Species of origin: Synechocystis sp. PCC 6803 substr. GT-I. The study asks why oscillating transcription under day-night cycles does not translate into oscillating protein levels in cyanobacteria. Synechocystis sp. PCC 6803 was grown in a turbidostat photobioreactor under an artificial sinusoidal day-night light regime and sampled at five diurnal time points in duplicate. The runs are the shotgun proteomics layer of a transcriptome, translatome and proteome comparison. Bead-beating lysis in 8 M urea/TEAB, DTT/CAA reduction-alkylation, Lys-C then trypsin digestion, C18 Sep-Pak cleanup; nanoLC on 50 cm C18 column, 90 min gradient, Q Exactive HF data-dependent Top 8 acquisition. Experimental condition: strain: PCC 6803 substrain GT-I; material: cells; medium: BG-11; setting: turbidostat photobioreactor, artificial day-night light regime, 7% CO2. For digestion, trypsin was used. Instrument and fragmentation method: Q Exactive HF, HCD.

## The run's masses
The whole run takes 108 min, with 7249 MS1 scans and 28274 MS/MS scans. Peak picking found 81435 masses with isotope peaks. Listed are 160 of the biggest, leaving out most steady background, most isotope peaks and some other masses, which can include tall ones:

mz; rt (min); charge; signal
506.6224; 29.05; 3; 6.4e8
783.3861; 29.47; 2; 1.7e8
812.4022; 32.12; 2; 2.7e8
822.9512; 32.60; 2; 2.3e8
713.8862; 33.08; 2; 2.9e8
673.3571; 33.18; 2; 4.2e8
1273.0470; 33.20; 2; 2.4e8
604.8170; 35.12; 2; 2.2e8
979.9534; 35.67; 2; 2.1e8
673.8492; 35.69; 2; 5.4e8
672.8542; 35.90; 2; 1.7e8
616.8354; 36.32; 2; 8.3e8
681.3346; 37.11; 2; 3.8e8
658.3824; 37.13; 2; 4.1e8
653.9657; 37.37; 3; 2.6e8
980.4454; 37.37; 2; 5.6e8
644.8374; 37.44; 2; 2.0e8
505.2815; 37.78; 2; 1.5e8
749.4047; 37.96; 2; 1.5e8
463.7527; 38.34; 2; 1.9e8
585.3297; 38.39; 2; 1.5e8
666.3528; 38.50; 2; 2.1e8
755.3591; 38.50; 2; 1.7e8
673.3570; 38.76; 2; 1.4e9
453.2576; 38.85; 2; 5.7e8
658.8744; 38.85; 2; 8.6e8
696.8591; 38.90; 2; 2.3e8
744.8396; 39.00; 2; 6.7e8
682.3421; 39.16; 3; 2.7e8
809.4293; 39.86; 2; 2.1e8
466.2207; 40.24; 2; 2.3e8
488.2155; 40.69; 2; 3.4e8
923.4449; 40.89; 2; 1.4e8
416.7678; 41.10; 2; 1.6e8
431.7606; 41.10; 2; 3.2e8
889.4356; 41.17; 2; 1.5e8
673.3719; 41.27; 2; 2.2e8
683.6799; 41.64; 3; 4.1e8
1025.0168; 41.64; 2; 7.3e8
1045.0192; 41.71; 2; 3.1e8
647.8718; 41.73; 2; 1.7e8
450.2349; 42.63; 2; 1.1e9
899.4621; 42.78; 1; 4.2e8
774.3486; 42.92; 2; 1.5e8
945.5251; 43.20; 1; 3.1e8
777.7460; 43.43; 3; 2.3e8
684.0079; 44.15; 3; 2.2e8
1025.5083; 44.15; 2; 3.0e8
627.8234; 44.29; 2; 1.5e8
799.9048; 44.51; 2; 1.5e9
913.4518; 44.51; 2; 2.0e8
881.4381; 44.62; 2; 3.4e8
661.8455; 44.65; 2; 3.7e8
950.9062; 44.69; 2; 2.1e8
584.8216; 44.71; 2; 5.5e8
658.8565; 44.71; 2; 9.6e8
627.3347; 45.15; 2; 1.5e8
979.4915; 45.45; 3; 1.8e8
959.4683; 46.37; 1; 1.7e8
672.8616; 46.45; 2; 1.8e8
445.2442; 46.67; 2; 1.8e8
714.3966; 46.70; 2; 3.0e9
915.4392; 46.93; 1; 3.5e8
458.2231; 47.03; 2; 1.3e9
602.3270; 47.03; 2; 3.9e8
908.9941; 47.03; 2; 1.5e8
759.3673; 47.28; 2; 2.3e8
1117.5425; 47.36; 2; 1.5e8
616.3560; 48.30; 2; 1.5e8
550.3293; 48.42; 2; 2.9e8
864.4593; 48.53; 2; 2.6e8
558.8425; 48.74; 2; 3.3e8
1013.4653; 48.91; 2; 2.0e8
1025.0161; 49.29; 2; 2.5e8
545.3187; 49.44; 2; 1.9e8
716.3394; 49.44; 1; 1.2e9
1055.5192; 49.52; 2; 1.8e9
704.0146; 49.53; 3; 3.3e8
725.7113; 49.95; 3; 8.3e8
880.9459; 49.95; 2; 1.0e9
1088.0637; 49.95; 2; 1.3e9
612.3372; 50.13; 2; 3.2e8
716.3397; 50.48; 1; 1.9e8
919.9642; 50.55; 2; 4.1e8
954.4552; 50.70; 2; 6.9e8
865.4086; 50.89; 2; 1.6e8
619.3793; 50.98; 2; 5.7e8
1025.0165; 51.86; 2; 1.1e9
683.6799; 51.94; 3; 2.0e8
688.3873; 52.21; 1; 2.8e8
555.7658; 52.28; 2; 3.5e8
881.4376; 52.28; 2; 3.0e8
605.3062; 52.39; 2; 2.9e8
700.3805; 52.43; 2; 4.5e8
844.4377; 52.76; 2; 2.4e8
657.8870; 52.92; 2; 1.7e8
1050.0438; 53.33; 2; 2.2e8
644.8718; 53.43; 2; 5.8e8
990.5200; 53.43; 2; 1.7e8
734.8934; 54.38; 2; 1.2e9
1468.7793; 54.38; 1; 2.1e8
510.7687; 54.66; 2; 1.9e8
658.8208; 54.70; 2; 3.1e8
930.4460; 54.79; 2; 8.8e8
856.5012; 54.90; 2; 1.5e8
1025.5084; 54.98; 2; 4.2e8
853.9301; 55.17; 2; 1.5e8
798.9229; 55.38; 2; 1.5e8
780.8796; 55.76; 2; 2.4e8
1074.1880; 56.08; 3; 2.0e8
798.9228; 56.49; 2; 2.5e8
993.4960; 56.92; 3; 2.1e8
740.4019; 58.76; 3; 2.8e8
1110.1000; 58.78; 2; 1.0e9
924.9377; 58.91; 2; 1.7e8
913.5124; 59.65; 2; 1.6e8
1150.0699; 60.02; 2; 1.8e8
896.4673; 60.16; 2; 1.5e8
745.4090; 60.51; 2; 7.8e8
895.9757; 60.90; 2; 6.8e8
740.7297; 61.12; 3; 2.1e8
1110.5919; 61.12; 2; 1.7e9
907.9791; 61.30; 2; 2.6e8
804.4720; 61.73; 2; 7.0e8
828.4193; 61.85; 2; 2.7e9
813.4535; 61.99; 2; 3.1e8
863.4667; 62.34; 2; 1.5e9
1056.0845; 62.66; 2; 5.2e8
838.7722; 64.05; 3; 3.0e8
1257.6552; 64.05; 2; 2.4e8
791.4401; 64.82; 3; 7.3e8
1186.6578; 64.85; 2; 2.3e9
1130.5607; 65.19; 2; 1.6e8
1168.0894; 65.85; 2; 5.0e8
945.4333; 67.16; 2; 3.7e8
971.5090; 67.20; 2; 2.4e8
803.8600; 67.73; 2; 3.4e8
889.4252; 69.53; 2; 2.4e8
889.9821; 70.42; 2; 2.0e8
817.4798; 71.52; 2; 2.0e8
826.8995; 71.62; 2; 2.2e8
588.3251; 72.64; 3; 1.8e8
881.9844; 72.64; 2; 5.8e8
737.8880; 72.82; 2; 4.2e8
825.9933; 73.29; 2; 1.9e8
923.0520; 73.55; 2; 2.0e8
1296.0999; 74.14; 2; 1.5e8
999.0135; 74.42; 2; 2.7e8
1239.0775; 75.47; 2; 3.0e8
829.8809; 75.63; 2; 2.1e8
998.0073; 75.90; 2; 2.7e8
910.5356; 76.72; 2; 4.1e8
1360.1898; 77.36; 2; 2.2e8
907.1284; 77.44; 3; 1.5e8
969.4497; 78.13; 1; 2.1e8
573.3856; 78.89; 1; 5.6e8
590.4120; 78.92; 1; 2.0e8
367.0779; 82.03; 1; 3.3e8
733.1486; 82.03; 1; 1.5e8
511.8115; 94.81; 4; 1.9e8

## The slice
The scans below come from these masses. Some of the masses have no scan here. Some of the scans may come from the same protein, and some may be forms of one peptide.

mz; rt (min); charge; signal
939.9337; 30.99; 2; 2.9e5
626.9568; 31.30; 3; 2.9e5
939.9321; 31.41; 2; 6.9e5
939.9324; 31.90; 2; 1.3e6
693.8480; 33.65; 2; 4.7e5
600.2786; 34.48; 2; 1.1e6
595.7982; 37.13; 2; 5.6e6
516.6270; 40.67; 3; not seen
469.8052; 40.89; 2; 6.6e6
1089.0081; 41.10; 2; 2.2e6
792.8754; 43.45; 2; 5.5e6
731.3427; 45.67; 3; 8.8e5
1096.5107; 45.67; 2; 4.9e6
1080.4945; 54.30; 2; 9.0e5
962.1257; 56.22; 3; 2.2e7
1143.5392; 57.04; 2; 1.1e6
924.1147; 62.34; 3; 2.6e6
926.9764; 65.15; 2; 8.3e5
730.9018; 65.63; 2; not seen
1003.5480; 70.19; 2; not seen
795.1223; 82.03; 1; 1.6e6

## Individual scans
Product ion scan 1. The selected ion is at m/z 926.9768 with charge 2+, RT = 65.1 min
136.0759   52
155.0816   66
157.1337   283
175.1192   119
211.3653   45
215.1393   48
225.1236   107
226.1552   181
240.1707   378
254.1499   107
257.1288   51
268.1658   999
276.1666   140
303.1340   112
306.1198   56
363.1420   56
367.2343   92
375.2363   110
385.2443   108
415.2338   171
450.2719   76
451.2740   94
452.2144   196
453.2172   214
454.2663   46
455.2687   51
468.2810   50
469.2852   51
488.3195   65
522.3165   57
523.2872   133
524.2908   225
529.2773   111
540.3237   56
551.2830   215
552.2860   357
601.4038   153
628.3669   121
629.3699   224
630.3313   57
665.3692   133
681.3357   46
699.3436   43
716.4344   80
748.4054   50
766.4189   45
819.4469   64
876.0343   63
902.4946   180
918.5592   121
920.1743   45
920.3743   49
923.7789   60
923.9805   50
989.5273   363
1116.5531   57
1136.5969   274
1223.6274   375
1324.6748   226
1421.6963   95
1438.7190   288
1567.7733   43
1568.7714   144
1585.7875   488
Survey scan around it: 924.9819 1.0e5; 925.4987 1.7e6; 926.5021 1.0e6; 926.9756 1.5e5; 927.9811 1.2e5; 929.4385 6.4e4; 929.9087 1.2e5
Matches:
1) (+26)-LQFNTSFSGEDLLVTR (confidence 85%)
Fragment annotation:
y1: 175.1192
a2: 240.1707
b2: 268.1658
y2: 276.1666
y3: 375.2363
b3: 415.2338
y4: 488.3195
b4: 529.2773
y5: 601.4038
b5: 630.3313
b6-H2O: 699.3436
y6: 716.4344
y8: 902.4946
y9: 989.5273
y10: 1136.5969
y11: 1223.6274
y12: 1324.6748
y13-NH3: 1421.6963
y13: 1438.7190
y14-H2O: 1567.7733
y14-NH3: 1568.7714
y14: 1585.7875

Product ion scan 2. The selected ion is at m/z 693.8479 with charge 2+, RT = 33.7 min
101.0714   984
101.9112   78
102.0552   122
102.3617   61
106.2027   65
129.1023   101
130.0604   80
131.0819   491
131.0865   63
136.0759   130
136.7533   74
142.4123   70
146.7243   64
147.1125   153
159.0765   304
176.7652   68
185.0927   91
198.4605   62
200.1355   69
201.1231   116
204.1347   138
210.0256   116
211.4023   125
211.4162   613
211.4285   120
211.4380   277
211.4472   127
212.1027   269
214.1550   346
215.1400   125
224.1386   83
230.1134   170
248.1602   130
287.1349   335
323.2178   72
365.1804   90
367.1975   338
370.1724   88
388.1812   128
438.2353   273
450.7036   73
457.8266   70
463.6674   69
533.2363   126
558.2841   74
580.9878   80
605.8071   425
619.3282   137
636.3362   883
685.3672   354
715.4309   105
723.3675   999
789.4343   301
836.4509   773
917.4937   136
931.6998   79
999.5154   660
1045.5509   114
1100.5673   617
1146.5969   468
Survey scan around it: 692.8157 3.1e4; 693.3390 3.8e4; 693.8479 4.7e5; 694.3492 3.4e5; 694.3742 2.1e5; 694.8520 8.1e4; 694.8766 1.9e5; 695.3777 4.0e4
Matches:
1) SAQTYLSPTAYGK (confidence 99%)
Fragment annotation:
immonium Q: 101.0714
y1-H2O: 129.1023
a2: 131.0819
immonium Y: 136.0759
y1: 147.1125
b2: 159.0765
int(SP): 185.0927
int(LS): 201.1231
y2: 204.1347
int(QT-H2O): 212.1027
int(QT): 230.1134
b3: 287.1349
y3: 367.1975
b4-H2O: 370.1724
b4: 388.1812
y4: 438.2353
b5-H2O: 533.2363
y11-H2O(2+): 605.8071
y6: 636.3362
y7: 723.3675
y8: 836.4509
y9: 999.5154
y10: 1100.5673
Likely co-fragmented peptide: QLTGAQAVELETK [z=2] - y2 248.1602, y5 619.3282, y7 789.4343, y8 917.4937, y10 1045.5509, y11 1146.5969

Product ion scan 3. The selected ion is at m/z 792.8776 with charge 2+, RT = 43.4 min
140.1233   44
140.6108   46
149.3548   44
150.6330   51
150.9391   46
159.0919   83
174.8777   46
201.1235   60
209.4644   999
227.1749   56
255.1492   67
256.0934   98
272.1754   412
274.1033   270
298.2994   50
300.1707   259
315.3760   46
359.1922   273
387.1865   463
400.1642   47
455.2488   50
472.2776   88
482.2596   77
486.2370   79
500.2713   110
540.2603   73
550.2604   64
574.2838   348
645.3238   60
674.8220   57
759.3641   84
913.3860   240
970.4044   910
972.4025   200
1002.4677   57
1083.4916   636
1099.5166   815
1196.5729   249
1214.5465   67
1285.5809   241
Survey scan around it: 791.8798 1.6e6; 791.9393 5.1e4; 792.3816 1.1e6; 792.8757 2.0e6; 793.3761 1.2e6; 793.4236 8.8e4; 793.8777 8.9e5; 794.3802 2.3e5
Matches:
1) WLADPGWNAPSGGEK (confidence 99%)
Fragment annotation:
immonium W: 159.0919
a2: 272.1754
b2: 300.1707
b4: 486.2370
y11(2+): 550.2604
y6: 574.2838
y7: 645.3238
y8: 759.3641
y10: 1002.4677
y11: 1099.5166
y12: 1214.5465
y13: 1285.5809

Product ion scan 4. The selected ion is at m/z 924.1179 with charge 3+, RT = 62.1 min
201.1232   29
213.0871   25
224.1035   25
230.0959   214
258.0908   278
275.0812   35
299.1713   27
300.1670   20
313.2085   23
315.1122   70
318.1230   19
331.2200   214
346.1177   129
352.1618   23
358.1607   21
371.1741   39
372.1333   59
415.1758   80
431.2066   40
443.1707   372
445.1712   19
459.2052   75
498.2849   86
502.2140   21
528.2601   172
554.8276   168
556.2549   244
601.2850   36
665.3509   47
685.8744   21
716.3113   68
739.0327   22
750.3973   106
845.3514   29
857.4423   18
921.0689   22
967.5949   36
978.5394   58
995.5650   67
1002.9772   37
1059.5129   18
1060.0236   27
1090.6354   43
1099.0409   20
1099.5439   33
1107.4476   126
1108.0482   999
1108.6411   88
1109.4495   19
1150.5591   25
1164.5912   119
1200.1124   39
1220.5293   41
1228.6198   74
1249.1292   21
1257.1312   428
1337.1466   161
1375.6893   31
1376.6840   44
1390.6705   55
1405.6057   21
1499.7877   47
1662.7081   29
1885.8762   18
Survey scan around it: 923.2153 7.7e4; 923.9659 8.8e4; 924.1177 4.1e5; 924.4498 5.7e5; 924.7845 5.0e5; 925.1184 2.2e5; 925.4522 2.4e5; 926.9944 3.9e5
Matches:
1) PC(cam)GGAIPLC(cam)MVDEFDLPPEIIDRR (confidence 99%)
Fragment annotation:
a2: 230.0959
b2: 258.0908
int(C(cam)GG): 275.0812
int(GGAI): 299.1713
y2-H2O: 313.2085
b3: 315.1122
y2: 331.2200
int(C(cam)GGA): 346.1177
int(PLC(cam)): 371.1741
b4: 372.1333
a5: 415.1758
b5: 443.1707
y8(2+): 498.2849
int(PLC(cam)M): 502.2140
a6: 528.2601
y9(2+): 554.8276
b6: 556.2549
int(PLC(cam)MV): 601.2850
int(PPEIID): 665.3509
y11(2+): 685.8744
int(PLC(cam)MVD): 716.3113
y12(2+): 750.3973
y14(2+): 857.4423
y8-NH3: 978.5394
y8: 995.5650
y16(2+): 1002.9772
y17(2+): 1059.5129
y17(2+) iso1: 1060.0236
y9-H2O: 1090.6354
y18-H2O(2+): 1099.0409
y18-NH3(2+): 1099.5439
y18(2+): 1108.0482
y9: 1108.6411
y19(2+): 1164.5912
y20(2+): 1200.1124
y21(2+): 1228.6198
y22(2+): 1257.1312
y23(2+): 1337.1466
y12: 1499.7877
b15: 1662.7081

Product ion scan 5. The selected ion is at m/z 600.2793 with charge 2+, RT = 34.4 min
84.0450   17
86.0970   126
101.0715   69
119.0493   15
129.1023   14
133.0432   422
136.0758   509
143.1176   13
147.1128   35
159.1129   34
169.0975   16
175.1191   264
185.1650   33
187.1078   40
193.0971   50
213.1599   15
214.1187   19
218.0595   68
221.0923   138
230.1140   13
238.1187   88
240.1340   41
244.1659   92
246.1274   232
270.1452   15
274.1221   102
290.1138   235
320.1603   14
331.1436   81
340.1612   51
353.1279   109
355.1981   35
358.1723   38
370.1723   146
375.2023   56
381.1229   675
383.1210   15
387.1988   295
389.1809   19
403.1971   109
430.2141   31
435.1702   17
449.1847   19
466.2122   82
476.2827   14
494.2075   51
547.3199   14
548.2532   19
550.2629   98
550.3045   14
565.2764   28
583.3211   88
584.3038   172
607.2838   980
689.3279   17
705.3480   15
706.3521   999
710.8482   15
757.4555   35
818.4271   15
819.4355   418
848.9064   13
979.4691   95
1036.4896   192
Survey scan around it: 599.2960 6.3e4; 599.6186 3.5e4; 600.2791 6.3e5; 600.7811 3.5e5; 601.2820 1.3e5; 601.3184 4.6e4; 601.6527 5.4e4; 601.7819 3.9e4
Matches:
1) YGC(cam)IVGYPDR (confidence 90%)
2) YGC(cam)LVGYPDR (confidence 5%)
I/L variants: identical fragment masses.
Fragment annotation (first sequence):
immonium L/I: 86.0970
immonium C(cam): 133.0432
immonium Y: 136.0758
y1: 175.1191
int(IV-CO): 185.1650
a2: 193.0971
int(IV): 213.1599
int(GC(cam)): 218.0595
b2: 221.0923
int(C(cam)I-CO): 246.1274
int(C(cam)I): 274.1221
int(VGY): 320.1603
int(GC(cam)I): 331.1436
a3: 353.1279
y3-NH3: 370.1723
b3: 381.1229
y3: 387.1988
int(GC(cam)IV): 430.2141
a4: 466.2122
b4: 494.2075
y4: 550.2629
y5: 607.2838
y6-NH3: 689.3279
y6: 706.3521
y7: 819.4355
y8: 979.4691
y9: 1036.4896

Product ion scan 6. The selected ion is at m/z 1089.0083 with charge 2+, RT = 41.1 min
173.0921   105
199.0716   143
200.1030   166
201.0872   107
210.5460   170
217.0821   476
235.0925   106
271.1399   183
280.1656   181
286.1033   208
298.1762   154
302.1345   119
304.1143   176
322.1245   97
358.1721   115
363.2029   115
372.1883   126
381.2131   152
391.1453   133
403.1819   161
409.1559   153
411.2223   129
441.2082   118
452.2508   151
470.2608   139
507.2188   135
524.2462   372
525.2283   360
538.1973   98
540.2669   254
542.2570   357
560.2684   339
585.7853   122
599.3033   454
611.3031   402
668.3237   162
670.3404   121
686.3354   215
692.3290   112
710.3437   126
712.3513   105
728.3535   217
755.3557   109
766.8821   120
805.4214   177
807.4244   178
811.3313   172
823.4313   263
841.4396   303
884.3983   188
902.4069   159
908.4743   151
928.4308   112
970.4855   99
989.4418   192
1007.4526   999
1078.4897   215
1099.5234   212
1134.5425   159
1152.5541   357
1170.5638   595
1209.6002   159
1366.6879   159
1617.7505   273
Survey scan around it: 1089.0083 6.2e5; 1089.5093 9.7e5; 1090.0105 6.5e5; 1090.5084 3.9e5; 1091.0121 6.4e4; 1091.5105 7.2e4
Matches:
1) QAASTTPAIEEAPVTTAESSES (confidence 98%)
Fragment annotation:
int(TA): 173.0921
b2: 200.1030
int(EA): 201.0872
y2-H2O: 217.0821
y2: 235.0925
b3: 271.1399
int(PVT-H2O): 280.1656
int(PVT): 298.1762
int(TAE): 302.1345
y3-H2O: 304.1143
y3: 322.1245
b4: 358.1721
y4-H2O: 391.1453
int(TTAE): 403.1819
y4: 409.1559
int(PAIE): 411.2223
b5-H2O: 441.2082
int(PVTTA): 470.2608
y5: 538.1973
int(PAIEE): 540.2669
b6-H2O: 542.2570
b6: 560.2684
int(PVTTAE): 599.3033
int(PAIEEA): 611.3031
b8-H2O: 710.3437
b8: 728.3535
y8: 811.3313
b9-H2O: 823.4313
b9: 841.4396
b10: 970.4855
y10-H2O: 989.4418
y10: 1007.4526
y11: 1078.4897
b11: 1099.5234
b12-H2O: 1152.5541
b12: 1170.5638
b14: 1366.6879
y16: 1617.7505

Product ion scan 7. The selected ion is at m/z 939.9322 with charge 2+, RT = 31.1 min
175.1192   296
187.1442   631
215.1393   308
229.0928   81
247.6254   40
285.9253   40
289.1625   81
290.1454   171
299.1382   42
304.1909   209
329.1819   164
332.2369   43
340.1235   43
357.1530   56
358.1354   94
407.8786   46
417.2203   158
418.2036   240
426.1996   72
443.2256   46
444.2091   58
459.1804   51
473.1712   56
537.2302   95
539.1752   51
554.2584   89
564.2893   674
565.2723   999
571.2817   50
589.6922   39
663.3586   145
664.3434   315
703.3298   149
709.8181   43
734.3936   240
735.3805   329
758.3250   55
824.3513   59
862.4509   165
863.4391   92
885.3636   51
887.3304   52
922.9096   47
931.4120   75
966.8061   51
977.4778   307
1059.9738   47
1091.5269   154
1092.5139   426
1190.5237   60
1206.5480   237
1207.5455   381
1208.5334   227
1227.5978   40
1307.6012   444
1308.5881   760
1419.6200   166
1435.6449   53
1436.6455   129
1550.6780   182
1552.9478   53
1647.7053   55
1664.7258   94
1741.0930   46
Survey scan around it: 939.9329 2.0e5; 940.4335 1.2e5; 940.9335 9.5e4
Matches:
1) TLNNQTDN(deam)N(deam)QAVFQNR (confidence 55%)
2) TLNNQTDN(deam)NQAVFQN(deam)R (confidence 30%)
3) TLNNQTDN(deam)NQ(deam)AVFQNR (confidence 5%)
4) TLNNQTDN(deam)NQAVFQ(deam)NR (confidence 5%)
Positional isomers that this scan does not fully resolve.
Fragment annotation (first sequence):
y1: 175.1192
a2: 187.1442
b2: 215.1393
int(NN): 229.0928
y2: 289.1625
b3: 329.1819
int(NNQ): 357.1530
y3: 417.2203
b4-NH3: 426.1996
b4: 443.2256
int(NQTD): 459.1804
b5-NH3: 554.2584
y4: 564.2893
b5: 571.2817
y5: 663.3586
y12-H2O(2+): 709.8181
y6: 734.3936
y14-NH3(2+): 824.3513
y7: 862.4509
b8-NH3: 885.3636
parent-NH3(2+): 931.4120
y8: 977.4778
y9: 1092.5139
y10: 1207.5455
y11: 1308.5881
y12-NH3: 1419.6200
y12: 1436.6455
y13: 1550.6780
y14-NH3: 1647.7053
y14: 1664.7258

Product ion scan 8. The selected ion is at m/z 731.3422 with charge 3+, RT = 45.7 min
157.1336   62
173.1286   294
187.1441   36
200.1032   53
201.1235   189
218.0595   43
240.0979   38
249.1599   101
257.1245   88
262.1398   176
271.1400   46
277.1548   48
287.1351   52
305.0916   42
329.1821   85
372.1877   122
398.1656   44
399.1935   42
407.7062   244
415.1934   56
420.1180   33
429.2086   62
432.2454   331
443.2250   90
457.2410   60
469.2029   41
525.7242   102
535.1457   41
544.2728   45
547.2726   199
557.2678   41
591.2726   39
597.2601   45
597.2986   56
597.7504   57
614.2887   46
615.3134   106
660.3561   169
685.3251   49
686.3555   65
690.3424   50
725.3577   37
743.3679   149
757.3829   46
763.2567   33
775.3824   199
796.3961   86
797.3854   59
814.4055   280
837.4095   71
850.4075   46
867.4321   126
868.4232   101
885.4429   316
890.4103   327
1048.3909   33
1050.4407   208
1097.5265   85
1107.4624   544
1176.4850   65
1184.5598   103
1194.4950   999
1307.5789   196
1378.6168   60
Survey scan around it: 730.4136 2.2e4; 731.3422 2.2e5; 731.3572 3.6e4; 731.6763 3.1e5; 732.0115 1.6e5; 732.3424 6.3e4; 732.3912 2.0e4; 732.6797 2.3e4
Matches:
1) SLQQSAQAAISGC(cam)DDLDGLDK (confidence 99%)
Fragment annotation:
a2: 173.1286
int(AQ): 200.1032
b2: 201.1235
int(GC(cam)): 218.0595
int(QQ): 257.1245
y2: 262.1398
int(AQA): 271.1400
int(QSA): 287.1351
int(SGC(cam)): 305.0916
b3: 329.1821
int(QQSA): 415.1934
int(SGC(cam)D): 420.1180
y4: 432.2454
b4: 457.2410
y9(2+): 525.7242
b5: 544.2728
y5: 547.2726
b6-H2O: 597.2986
y11(2+): 597.7504
b6: 615.3134
y6: 660.3561
b7-H2O: 725.3577
b7: 743.3679
y7: 775.3824
b8-H2O: 796.3961
b8-NH3: 797.3854
b8: 814.4055
b9-H2O: 867.4321
b9-NH3: 868.4232
b9: 885.4429
y8: 890.4103
y9: 1050.4407
y10: 1107.4624
y11-H2O: 1176.4850
y11: 1194.4950
y12: 1307.5789
y13: 1378.6168

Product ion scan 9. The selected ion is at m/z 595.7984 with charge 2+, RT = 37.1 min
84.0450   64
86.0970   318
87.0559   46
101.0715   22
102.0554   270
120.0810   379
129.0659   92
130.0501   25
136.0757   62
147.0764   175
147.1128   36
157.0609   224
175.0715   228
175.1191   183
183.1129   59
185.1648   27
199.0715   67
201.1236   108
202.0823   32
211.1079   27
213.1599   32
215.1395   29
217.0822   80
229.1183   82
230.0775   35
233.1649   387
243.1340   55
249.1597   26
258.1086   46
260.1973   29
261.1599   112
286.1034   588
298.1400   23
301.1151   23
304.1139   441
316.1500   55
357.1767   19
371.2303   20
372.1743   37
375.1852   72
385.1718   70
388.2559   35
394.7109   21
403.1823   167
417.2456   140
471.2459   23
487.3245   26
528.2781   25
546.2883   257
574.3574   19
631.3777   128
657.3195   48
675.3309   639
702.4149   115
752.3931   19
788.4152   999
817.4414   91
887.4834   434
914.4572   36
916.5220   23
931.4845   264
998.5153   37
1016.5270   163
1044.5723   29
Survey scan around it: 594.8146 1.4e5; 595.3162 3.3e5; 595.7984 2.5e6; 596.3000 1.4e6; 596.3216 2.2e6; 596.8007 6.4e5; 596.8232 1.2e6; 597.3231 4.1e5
Matches:
1) SSEVLEEIER (confidence 99%)
Fragment annotation:
immonium E-H2O: 84.0450
immonium L/I: 86.0970
immonium E: 102.0554
a2: 147.0764
b2-H2O: 157.0609
b2: 175.0715
y1: 175.1191
int(VL-CO): 185.1648
int(SE-H2O): 199.0715
int(EV-CO): 201.1236
int(EV-H2O): 211.1079
int(VL): 213.1599
int(LE-CO): 215.1395
int(SE): 217.0822
int(EV): 229.1183
int(LE): 243.1340
b3-H2O: 286.1034
int(SEV-H2O): 298.1400
b3: 304.1139
int(SEV): 316.1500
int(LEE): 372.1743
a4: 375.1852
b4-H2O: 385.1718
y6(2+): 394.7109
b4: 403.1823
y3: 417.2456
int(EVLE): 471.2459
y4-H2O: 528.2781
y4: 546.2883
y5-H2O: 657.3195
y5: 675.3309
y6: 788.4152
y7: 887.4834
y8-H2O: 998.5153
y8: 1016.5270
Likely co-fragmented peptide: FLNDAGSVQLK [z=2] - y1 147.1128, y2 260.1973, b2 261.1599, y3 388.2559, y4 487.3245, y5 574.3574, y6 631.3777, y7 702.4149, y8 817.4414, y9 931.4845, y10 1044.5723

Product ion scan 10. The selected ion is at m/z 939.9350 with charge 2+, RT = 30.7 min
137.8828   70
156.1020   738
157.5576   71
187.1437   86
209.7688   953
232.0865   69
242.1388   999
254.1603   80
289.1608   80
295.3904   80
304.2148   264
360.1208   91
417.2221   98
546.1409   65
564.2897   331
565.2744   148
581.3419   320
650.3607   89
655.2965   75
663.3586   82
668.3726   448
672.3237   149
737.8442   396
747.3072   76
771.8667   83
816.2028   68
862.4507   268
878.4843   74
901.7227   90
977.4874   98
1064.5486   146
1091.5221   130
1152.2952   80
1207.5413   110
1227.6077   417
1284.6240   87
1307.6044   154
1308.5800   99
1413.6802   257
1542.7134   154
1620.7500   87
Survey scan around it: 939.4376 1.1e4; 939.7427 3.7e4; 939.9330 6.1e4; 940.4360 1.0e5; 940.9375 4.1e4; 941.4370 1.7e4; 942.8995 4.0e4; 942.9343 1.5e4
Matches:
1) TLN(deam)NQTDNN(deam)QAVFQNR (confidence 45%)
2) TLNN(deam)QTDNN(deam)QAVFQNR (confidence 40%)
3) TLNNQ(deam)TDNN(deam)QAVFQNR (confidence 5%)
Positional isomers that this scan does not fully resolve.
Fragment annotation (first sequence):
a2: 187.1437
y2: 289.1608
y3: 417.2221
y4: 564.2897
b6-H2O: 655.2965
y5: 663.3586
y7: 862.4507
y8: 977.4874
y9: 1091.5221
y11: 1307.6044

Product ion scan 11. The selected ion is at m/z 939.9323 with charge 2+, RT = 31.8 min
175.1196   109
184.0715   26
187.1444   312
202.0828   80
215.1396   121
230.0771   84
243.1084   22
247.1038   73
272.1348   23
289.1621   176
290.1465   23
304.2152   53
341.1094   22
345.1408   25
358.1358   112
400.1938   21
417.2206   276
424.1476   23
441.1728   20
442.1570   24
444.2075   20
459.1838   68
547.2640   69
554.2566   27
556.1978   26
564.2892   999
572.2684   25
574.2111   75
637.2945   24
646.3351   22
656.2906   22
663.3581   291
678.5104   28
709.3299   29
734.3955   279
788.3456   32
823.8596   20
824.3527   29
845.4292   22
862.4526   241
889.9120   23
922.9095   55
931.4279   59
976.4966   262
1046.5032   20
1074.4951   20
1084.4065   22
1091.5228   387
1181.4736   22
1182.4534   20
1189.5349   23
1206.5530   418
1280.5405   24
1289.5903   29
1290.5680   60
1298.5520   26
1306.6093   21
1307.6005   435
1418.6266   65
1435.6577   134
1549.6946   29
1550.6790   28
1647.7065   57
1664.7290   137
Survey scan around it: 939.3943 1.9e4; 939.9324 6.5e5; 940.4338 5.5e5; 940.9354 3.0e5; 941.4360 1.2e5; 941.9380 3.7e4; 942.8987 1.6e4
Matches:
1) TLNN(deam)QTDN(deam)NQAVFQNR (confidence 55%)
2) TLN(deam)NQTDN(deam)NQAVFQNR (confidence 35%)
Positional isomers that this scan does not fully resolve.
Fragment annotation (first sequence):
y1: 175.1196
a2: 187.1444
int(NN(deam)-CO): 202.0828
b2: 215.1396
int(NN(deam)): 230.0771
int(NQ): 243.1084
y2-NH3: 272.1348
y2: 289.1621
int(N(deam)QT): 345.1408
int(NN(deam)Q): 358.1358
y3-NH3: 400.1938
y3: 417.2206
b4: 444.2075
int(NN(deam)QT): 459.1838
y4-NH3: 547.2640
b5-H2O: 554.2566
y4: 564.2892
b5: 572.2684
y5-NH3: 646.3351
b6-NH3: 656.2906
y5: 663.3581
y12-H2O(2+): 709.3299
y6: 734.3955
b7: 788.3456
y14-H2O(2+): 823.8596
y14-NH3(2+): 824.3527
y7-NH3: 845.4292
y7: 862.4526
parent-NH3(2+): 931.4279
y8: 976.4966
y9-NH3: 1074.4951
y9: 1091.5228
y10-NH3: 1189.5349
y10: 1206.5530
y11-H2O: 1289.5903
y11-NH3: 1290.5680
b12-NH3: 1298.5520
y11: 1307.6005
y12-NH3: 1418.6266
y12: 1435.6577
y13: 1550.6790
y14-NH3: 1647.7065
y14: 1664.7290

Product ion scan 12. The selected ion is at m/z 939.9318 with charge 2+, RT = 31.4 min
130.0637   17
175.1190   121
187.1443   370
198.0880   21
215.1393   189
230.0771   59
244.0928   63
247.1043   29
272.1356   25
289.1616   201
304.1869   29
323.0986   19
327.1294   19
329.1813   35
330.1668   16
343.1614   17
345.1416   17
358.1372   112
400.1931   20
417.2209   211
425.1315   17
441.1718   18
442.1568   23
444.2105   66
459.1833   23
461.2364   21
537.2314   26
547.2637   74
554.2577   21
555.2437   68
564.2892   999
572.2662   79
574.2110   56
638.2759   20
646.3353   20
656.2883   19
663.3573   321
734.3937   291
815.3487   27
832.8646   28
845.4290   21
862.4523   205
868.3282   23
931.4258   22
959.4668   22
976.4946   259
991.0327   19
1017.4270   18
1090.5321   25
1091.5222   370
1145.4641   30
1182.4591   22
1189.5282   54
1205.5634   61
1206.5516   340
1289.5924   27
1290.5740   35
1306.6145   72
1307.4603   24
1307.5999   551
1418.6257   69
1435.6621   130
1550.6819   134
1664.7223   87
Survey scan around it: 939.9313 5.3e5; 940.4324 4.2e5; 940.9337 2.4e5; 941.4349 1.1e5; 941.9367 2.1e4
Matches:
1) TLNN(deam)QTDN(deam)NQAVFQNR (confidence 90%)
2) TLN(deam)NQTDN(deam)NQAVFQNR (confidence 5%)
Positional isomers that this scan does not fully resolve.
Fragment annotation (first sequence):
y1: 175.1190
a2: 187.1443
b2: 215.1393
int(NN(deam)): 230.0771
int(N(deam)Q): 244.0928
y2-NH3: 272.1356
y2: 289.1616
int(N(deam)QT-H2O): 327.1294
b3: 329.1813
int(LNN(deam)): 343.1614
int(N(deam)QT): 345.1416
int(NN(deam)Q): 358.1372
y3-NH3: 400.1931
y3: 417.2209
b4: 444.2105
int(NN(deam)QT): 459.1833
y4-NH3: 547.2637
b5-H2O: 554.2577
b5-NH3: 555.2437
y4: 564.2892
b5: 572.2662
y5-NH3: 646.3353
b6-NH3: 656.2883
y5: 663.3573
y6: 734.3937
y14(2+): 832.8646
y7-NH3: 845.4290
y7: 862.4523
parent-NH3(2+): 931.4258
y8-NH3: 959.4668
y8: 976.4946
y9: 1091.5222
b10: 1145.4641
y10-NH3: 1189.5282
y10: 1206.5516
y11-H2O: 1289.5924
y11-NH3: 1290.5740
y11: 1307.5999
y12-NH3: 1418.6257
y12: 1435.6621
y13: 1550.6819
y14: 1664.7223

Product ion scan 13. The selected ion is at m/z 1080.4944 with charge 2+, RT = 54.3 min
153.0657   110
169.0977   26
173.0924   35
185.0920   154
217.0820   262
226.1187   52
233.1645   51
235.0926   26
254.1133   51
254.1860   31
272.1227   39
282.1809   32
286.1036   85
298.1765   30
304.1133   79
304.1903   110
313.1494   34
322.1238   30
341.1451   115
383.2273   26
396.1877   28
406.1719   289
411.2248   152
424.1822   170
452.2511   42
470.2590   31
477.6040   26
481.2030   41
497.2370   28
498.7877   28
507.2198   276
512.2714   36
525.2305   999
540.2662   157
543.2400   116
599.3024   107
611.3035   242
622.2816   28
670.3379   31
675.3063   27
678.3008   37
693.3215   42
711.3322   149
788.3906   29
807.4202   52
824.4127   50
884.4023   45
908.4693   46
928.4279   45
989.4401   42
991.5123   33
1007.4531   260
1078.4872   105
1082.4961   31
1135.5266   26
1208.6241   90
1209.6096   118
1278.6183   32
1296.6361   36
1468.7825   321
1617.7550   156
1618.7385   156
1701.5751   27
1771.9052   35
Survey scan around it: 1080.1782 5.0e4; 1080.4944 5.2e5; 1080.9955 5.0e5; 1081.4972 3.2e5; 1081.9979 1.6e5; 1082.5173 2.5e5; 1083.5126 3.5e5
Against scan 6, this peptide measures about 17.03 Da lighter. The peaks in common include scan 6's y2, y3, y10, y11 and y16. Moved by the same mass: that scan's b3 to 254.1133, b4 to 341.1451, b6 to 543.2400, b8 to 711.3322, b9 to 824.4127.
Matches:
1) (pyro)-QAASTTPAIEEAPVTTAESSES (confidence 90%)
Fragment annotation:
int(PA): 169.0977
int(TA): 173.0924
y2-H2O: 217.0820
a3: 226.1187
y2: 235.0926
b3: 254.1133
int(PAI): 282.1809
int(PVT): 298.1765
y3-H2O: 304.1133
a4: 313.1494
y3: 322.1238
b4: 341.1451
int(TPAI): 383.2273
int(PAIE): 411.2248
b5-H2O: 424.1822
int(PVTTA): 470.2590
b6-H2O: 525.2305
int(PAIEE): 540.2662
b6: 543.2400
int(PVTTAE): 599.3024
int(PAIEEA): 611.3035
b7-H2O: 622.2816
b8-H2O: 693.3215
b8: 711.3322
b9: 824.4127
y10-H2O: 989.4401
y10: 1007.4531
y11: 1078.4872
b11: 1082.4961
b12-H2O: 1135.5266
y16: 1617.7550

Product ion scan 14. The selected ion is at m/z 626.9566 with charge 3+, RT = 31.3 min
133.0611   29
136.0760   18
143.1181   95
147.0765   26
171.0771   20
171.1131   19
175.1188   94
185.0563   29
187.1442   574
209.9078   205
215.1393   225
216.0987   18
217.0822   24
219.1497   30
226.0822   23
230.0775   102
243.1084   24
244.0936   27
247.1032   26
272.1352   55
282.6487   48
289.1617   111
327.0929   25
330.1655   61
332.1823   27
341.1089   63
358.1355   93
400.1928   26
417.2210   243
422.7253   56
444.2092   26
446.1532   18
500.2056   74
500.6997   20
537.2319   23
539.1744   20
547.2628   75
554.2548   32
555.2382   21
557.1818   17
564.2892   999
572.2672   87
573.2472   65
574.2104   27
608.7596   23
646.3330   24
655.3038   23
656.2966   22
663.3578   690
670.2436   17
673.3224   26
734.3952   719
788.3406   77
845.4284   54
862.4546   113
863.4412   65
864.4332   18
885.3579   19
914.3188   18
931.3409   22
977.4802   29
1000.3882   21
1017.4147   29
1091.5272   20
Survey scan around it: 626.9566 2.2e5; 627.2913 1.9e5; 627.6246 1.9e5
The same neutral mass as scan 12, in a different charge state and at about the same time. A modification may sit on another residue here, which would move the fragments between the two sites. Shared peaks include scan 12's y1, y2, y3, y4, y5, y6, y7 and y9.
Matches:
1) TLN(deam)NQTDNN(deam)QAVFQNR (confidence 85%)
2) TLN(deam)NQTDN(deam)NQAVFQNR (confidence 10%)
Positional isomers that this scan does not fully resolve.
Fragment annotation (first sequence):
int(AV-CO): 143.1181
int(AV): 171.1131
y1: 175.1188
a2: 187.1442
b2: 215.1393
int(N(deam)Q-CO): 216.0987
int(TD): 217.0822
int(N(deam)N): 230.0775
int(NQ): 243.1084
int(N(deam)Q): 244.0936
y2-NH3: 272.1352
y4(2+): 282.6487
y2: 289.1617
b3: 330.1655
y5(2+): 332.1823
int(N(deam)NQ): 358.1355
y3-NH3: 400.1928
y3: 417.2210
b4: 444.2092
int(TDNN(deam)): 446.1532
y4-NH3: 547.2628
b5-H2O: 554.2548
b5-NH3: 555.2382
y4: 564.2892
b5: 572.2672
y5-NH3: 646.3330
b6-H2O: 655.3038
y5: 663.3578
b6: 673.3224
y6: 734.3952
b7: 788.3406
y7-NH3: 845.4284
y7: 862.4546
b8-NH3: 885.3579
y8: 977.4802
b9-NH3: 1000.3882
b9: 1017.4147
y9: 1091.5272

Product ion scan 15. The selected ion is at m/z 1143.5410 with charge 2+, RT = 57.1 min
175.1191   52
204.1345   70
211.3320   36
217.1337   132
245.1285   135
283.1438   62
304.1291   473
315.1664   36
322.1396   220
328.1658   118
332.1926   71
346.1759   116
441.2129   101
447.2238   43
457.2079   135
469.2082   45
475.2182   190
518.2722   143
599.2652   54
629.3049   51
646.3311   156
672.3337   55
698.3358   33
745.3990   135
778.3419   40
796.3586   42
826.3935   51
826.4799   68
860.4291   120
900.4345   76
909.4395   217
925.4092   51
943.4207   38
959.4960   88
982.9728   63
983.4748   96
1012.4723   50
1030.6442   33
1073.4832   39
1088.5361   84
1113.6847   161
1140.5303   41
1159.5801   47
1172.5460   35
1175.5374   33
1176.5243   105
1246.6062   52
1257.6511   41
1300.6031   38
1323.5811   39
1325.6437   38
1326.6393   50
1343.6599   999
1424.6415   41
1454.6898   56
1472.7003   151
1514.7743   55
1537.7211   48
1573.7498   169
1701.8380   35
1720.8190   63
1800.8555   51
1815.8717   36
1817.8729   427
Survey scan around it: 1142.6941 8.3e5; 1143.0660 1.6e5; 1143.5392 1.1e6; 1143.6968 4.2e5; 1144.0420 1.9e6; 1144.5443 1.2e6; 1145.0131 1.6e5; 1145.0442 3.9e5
Matches:
1) ASYFPFTEPSAEVDVQWQGK (confidence 99%)
Fragment annotation:
y2: 204.1345
int(FP-CO): 217.1337
int(FP): 245.1285
b3-H2O: 304.1291
y3-NH3: 315.1664
b3: 322.1396
int(PFT-H2O): 328.1658
y3: 332.1926
int(PFT): 346.1759
a4: 441.2129
b4: 469.2082
int(PFTE): 475.2182
y4: 518.2722
int(PSAEVD): 599.2652
y5-NH3: 629.3049
y5: 646.3311
y12(2+): 672.3337
y6: 745.3990
y7: 860.4291
y16-H2O(2+): 900.4345
y16(2+): 909.4395
b8-H2O: 925.4092
b8: 943.4207
y8: 959.4960
y17(2+): 982.9728
y17(2+) iso1: 983.4748
y9: 1088.5361
y10: 1159.5801
y11: 1246.6062
y12-H2O: 1325.6437
y12-NH3: 1326.6393
y12: 1343.6599
y13-H2O: 1454.6898
y13: 1472.7003
y14: 1573.7498
y15: 1720.8190
y16-NH3: 1800.8555
y16: 1817.8729

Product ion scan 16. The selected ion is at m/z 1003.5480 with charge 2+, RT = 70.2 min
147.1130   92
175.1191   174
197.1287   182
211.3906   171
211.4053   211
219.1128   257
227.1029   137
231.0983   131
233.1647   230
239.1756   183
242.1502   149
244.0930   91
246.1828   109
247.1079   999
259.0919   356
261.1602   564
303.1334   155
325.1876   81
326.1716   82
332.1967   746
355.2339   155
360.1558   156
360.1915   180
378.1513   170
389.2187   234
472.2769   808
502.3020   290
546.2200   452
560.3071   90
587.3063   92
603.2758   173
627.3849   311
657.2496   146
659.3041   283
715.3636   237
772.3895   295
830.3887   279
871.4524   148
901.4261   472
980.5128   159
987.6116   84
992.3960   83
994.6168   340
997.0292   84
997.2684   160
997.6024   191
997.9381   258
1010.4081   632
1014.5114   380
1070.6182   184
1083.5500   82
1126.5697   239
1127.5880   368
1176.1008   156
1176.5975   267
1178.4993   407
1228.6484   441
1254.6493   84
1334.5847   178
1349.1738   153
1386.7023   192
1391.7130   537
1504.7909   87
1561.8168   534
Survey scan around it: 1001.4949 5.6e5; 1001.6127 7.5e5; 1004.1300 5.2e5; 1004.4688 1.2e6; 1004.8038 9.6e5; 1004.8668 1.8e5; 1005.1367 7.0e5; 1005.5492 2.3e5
Matches:
1) LFAIGLYTLLADQDPEVK (confidence 99%)
Fragment annotation:
y1: 147.1130
int(FA): 219.1128
int(PE): 227.1029
a2: 233.1647
int(AIG): 242.1502
int(DQ): 244.0930
y2: 246.1828
b2: 261.1602
int(PEV): 326.1716
b3: 332.1967
int(AIGL): 355.2339
int(FAIG): 389.2187
y4: 472.2769
b5: 502.3020
y5: 587.3063
y6: 715.3636
y7: 830.3887
y8: 901.4261
y9: 1014.5114
y10: 1127.5880
y11: 1228.6484
y12: 1391.7130
y13: 1504.7909
y14: 1561.8168

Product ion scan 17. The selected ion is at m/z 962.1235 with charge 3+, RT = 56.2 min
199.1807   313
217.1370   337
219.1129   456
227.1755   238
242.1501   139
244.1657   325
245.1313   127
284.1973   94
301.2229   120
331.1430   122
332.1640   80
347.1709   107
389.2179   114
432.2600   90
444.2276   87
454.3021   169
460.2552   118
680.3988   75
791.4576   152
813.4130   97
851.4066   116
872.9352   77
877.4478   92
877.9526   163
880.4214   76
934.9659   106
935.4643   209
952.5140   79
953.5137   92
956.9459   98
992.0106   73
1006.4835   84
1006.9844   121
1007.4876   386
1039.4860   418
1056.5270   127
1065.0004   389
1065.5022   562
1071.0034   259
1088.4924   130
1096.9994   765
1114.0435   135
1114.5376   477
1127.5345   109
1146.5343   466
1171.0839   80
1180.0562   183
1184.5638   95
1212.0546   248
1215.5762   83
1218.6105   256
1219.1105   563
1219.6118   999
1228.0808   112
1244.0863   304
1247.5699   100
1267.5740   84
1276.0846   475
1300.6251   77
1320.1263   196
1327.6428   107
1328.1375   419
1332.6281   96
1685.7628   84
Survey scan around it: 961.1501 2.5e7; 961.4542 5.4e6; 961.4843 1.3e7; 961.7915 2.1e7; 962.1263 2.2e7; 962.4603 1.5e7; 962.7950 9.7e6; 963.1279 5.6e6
Matches:
1) MISPSNIEVNIGQTLKDDEYIGMC(cam)R at M+1 (confidence 85%)
2) MISPSN(deam)IEVNIGQTLKDDEYIGMC(cam)R (confidence 5%)
A deamidated peptide is hard to tell from a heavier isotope of the unmodified one.
Fragment annotation (first sequence):
a2: 217.1370
b2: 245.1313
b3: 332.1640
y22(3+): 851.4066
y23(3+): 880.4214
y16(2+): 956.9459
y17(2+): 1006.4835
y17(2+) iso1: 1006.9844
y18(2+): 1071.0034
y19(2+): 1127.5345
y20(2+): 1184.5638
y21(2+): 1228.0808
y23(2+): 1320.1263
y14: 1685.7628

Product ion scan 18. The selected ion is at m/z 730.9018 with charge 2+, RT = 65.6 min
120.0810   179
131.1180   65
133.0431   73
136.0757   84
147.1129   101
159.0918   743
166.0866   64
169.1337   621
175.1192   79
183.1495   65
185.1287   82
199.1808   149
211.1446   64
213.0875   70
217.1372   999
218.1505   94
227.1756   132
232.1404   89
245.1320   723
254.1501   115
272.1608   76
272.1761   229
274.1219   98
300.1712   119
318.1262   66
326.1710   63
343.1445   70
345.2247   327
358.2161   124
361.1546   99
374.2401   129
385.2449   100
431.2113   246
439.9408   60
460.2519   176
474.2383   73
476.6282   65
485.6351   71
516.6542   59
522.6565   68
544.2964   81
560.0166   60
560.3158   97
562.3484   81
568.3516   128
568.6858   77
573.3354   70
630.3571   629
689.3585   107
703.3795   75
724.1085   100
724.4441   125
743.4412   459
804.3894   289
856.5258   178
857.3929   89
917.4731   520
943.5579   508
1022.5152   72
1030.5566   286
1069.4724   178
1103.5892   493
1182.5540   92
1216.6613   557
Matches:
1) IMLC(cam)SLLGIDIGR (confidence 99%)
Fragment annotation:
immonium C(cam): 133.0431
y1: 175.1192
int(LL-CO): 199.1808
a2: 217.1372
int(LL): 227.1756
y2: 232.1404
b2: 245.1320
int(LC(cam)): 274.1219
int(LC(cam)S-H2O): 343.1445
y3: 345.2247
b3: 358.2161
int(LC(cam)S): 361.1546
y4: 460.2519
int(LC(cam)SL): 474.2383
y5: 573.3354
y6: 630.3571
y7: 743.4412
y8: 856.5258
y9: 943.5579
y10: 1103.5892
Likely co-fragmented peptide: LMWLIDEWGVAK [z=2] - y1 147.1129, y2 218.1505, y4 374.2401, b3 431.2113, b4 544.2964, y5 560.3158, y6 689.3585, y7 804.3894, y8 917.4731, y9 1030.5566

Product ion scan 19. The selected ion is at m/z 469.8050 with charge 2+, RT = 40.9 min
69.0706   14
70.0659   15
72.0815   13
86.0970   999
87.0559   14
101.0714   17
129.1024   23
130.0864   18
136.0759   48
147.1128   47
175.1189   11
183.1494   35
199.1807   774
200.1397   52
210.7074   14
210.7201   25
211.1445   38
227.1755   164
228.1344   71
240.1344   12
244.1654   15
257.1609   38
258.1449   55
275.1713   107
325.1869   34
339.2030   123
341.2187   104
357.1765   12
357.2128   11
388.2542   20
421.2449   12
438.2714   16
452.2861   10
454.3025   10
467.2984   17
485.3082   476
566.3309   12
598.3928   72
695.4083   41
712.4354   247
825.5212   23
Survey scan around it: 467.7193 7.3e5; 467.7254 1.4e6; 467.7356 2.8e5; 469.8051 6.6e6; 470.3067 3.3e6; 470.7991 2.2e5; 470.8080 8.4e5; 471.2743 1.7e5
Matches:
1) LINLPIQK (confidence 99%)
Fragment annotation:
immonium P: 70.0659
immonium L/I: 86.0970
immonium N: 87.0559
immonium Q: 101.0714
y1-H2O: 129.1024
y1-NH3: 130.0864
y1: 147.1128
int(LP-CO): 183.1494
a2: 199.1807
int(IN-CO): 200.1397
int(LP): 211.1445
b2: 227.1755
int(IN): 228.1344
y2-H2O: 257.1609
y2-NH3: 258.1449
y2: 275.1713
int(NLP): 325.1869
int(PIQ): 339.2030
b3: 341.2187
y3: 388.2542
int(INLP): 438.2714
int(LPIQ): 452.2861
b4: 454.3025
y4-H2O: 467.2984
y4: 485.3082
y5: 598.3928
y6-NH3: 695.4083
y6: 712.4354
y7: 825.5212

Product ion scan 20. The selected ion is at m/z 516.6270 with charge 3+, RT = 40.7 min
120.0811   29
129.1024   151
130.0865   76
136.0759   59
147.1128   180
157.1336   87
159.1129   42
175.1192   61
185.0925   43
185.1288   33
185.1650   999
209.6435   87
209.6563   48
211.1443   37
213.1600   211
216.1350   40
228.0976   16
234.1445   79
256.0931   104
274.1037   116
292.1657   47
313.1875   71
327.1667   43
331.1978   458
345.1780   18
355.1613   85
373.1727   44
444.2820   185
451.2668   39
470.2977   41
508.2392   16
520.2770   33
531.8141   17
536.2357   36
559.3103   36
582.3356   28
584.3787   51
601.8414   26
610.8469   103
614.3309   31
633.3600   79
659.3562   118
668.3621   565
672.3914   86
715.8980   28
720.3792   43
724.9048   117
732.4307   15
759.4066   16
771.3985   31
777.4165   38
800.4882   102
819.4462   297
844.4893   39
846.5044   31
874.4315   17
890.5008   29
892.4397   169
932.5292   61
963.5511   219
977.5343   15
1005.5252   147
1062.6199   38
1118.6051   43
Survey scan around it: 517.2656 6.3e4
Matches:
1) VIN(deam)GTVYKLDIPSK (confidence 99%)
Fragment annotation:
y1-H2O: 129.1024
y1-NH3: 130.0865
immonium Y: 136.0759
y1: 147.1128
int(PS): 185.0925
a2: 185.1650
int(IP): 211.1443
b2: 213.1600
y2-H2O: 216.1350
y2: 234.1445
int(N(deam)GT-H2O): 256.0931
int(N(deam)GT): 274.1037
int(YK): 292.1657
y3-H2O: 313.1875
y3: 331.1978
int(N(deam)GTV): 373.1727
y4: 444.2820
int(KLDI): 470.2977
int(YKLD): 520.2770
y9(2+): 531.8141
y5: 559.3103
y10(2+): 582.3356
y11-H2O(2+): 601.8414
y11(2+): 610.8469
y12-H2O(2+): 659.3562
y12(2+): 668.3621
y6: 672.3914
y13-H2O(2+): 715.8980
y13(2+): 724.9048
y7: 800.4882
y8: 963.5511
y9: 1062.6199

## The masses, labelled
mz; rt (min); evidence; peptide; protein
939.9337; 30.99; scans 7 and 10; TLNNQTDN(deam)N(deam)QAVFQNR (site uncertain); Slr1841 protein (P73409)
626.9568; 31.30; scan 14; TLN(deam)NQTDNN(deam)QAVFQNR (site uncertain); Slr1841 protein (P73409)
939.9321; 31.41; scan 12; TLNN(deam)QTDN(deam)NQAVFQNR (site uncertain); Slr1841 protein (P73409)
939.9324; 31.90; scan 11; TLNN(deam)QTDN(deam)NQAVFQNR (site uncertain); Slr1841 protein (P73409)
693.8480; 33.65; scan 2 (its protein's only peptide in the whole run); SAQTYLSPTAYGK; Processing protease (Q55159) (rests on one peptide)
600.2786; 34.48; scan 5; YGC(cam)IVGYPDR; Slr1841 protein (P73409)
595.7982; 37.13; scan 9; SSEVLEEIER; phosphoglycerate mutase (2,3-diphosphoglycerate-dependent) (Q55734)
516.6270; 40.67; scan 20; VIN(deam)GTVYKLDIPSK; chlP
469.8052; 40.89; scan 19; LINLPIQK; phosphoglycerate mutase (2,3-diphosphoglycerate-dependent) (Q55734)
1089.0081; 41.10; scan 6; QAASTTPAIEEAPVTTAESSES; thf1
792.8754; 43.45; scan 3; WLADPGWNAPSGGEK; phosphoglycerate mutase (2,3-diphosphoglycerate-dependent) (Q55734)
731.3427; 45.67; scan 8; SLQQSAQAAISGC(cam)DDLDGLDK; pheS
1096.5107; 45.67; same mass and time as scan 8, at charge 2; SLQQSAQAAISGC(cam)DDLDGLDK; pheS
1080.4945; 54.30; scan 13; (pyro)-QAASTTPAIEEAPVTTAESSES; thf1
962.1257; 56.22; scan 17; MISPSNIEVNIGQTLKDDEYIGMC(cam)R at M+1; chlP
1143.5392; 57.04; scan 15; ASYFPFTEPSAEVDVQWQGK; pheS
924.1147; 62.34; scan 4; PC(cam)GGAIPLC(cam)MVDEFDLPPEIIDRR; chlP
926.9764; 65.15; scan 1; (+26)-LQFNTSFSGEDLLVTR; Slr1841 protein (P73409)
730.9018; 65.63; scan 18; IMLC(cam)SLLGIDIGR; phosphoglycerate mutase (2,3-diphosphoglycerate-dependent) (Q55734)
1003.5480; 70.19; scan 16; LFAIGLYTLLADQDPEVK; thf1
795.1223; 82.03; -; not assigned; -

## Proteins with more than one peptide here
- Scans 1, 5, 7, 10, 11, 12 and 14: 3 peptides of Slr1841 protein (slr1841, P73409). These scans cover residues 82-91, 189-204 and 207-222 of its 630 residues.
- Scans 3, 9, 18 and 19: 4 peptides of phosphoglycerate mutase (2,3-diphosphoglycerate-dependent) (sll0395, Q55734). These scans cover residues 70-77, 108-122, 130-139 and 157-169 of its 212 residues.
- Scans 4, 17 and 20: 3 peptides of Geranylgeranyl diphosphate reductase (chlP, Q55087). These scans cover residues 40-63, 69-93 and 112-125 of its 407 residues.
- Scans 6, 13 and 16: 2 peptides of Protein Thf1 (thf1, P73956). These scans cover residues 143-160 and 219-240 of its 240 residues.
- Scans 8 and 15: 2 peptides of Phenylalanine--tRNA ligase alpha subunit (pheS, Q55187). These scans cover residues 11-31 and 251-270 of its 331 residues.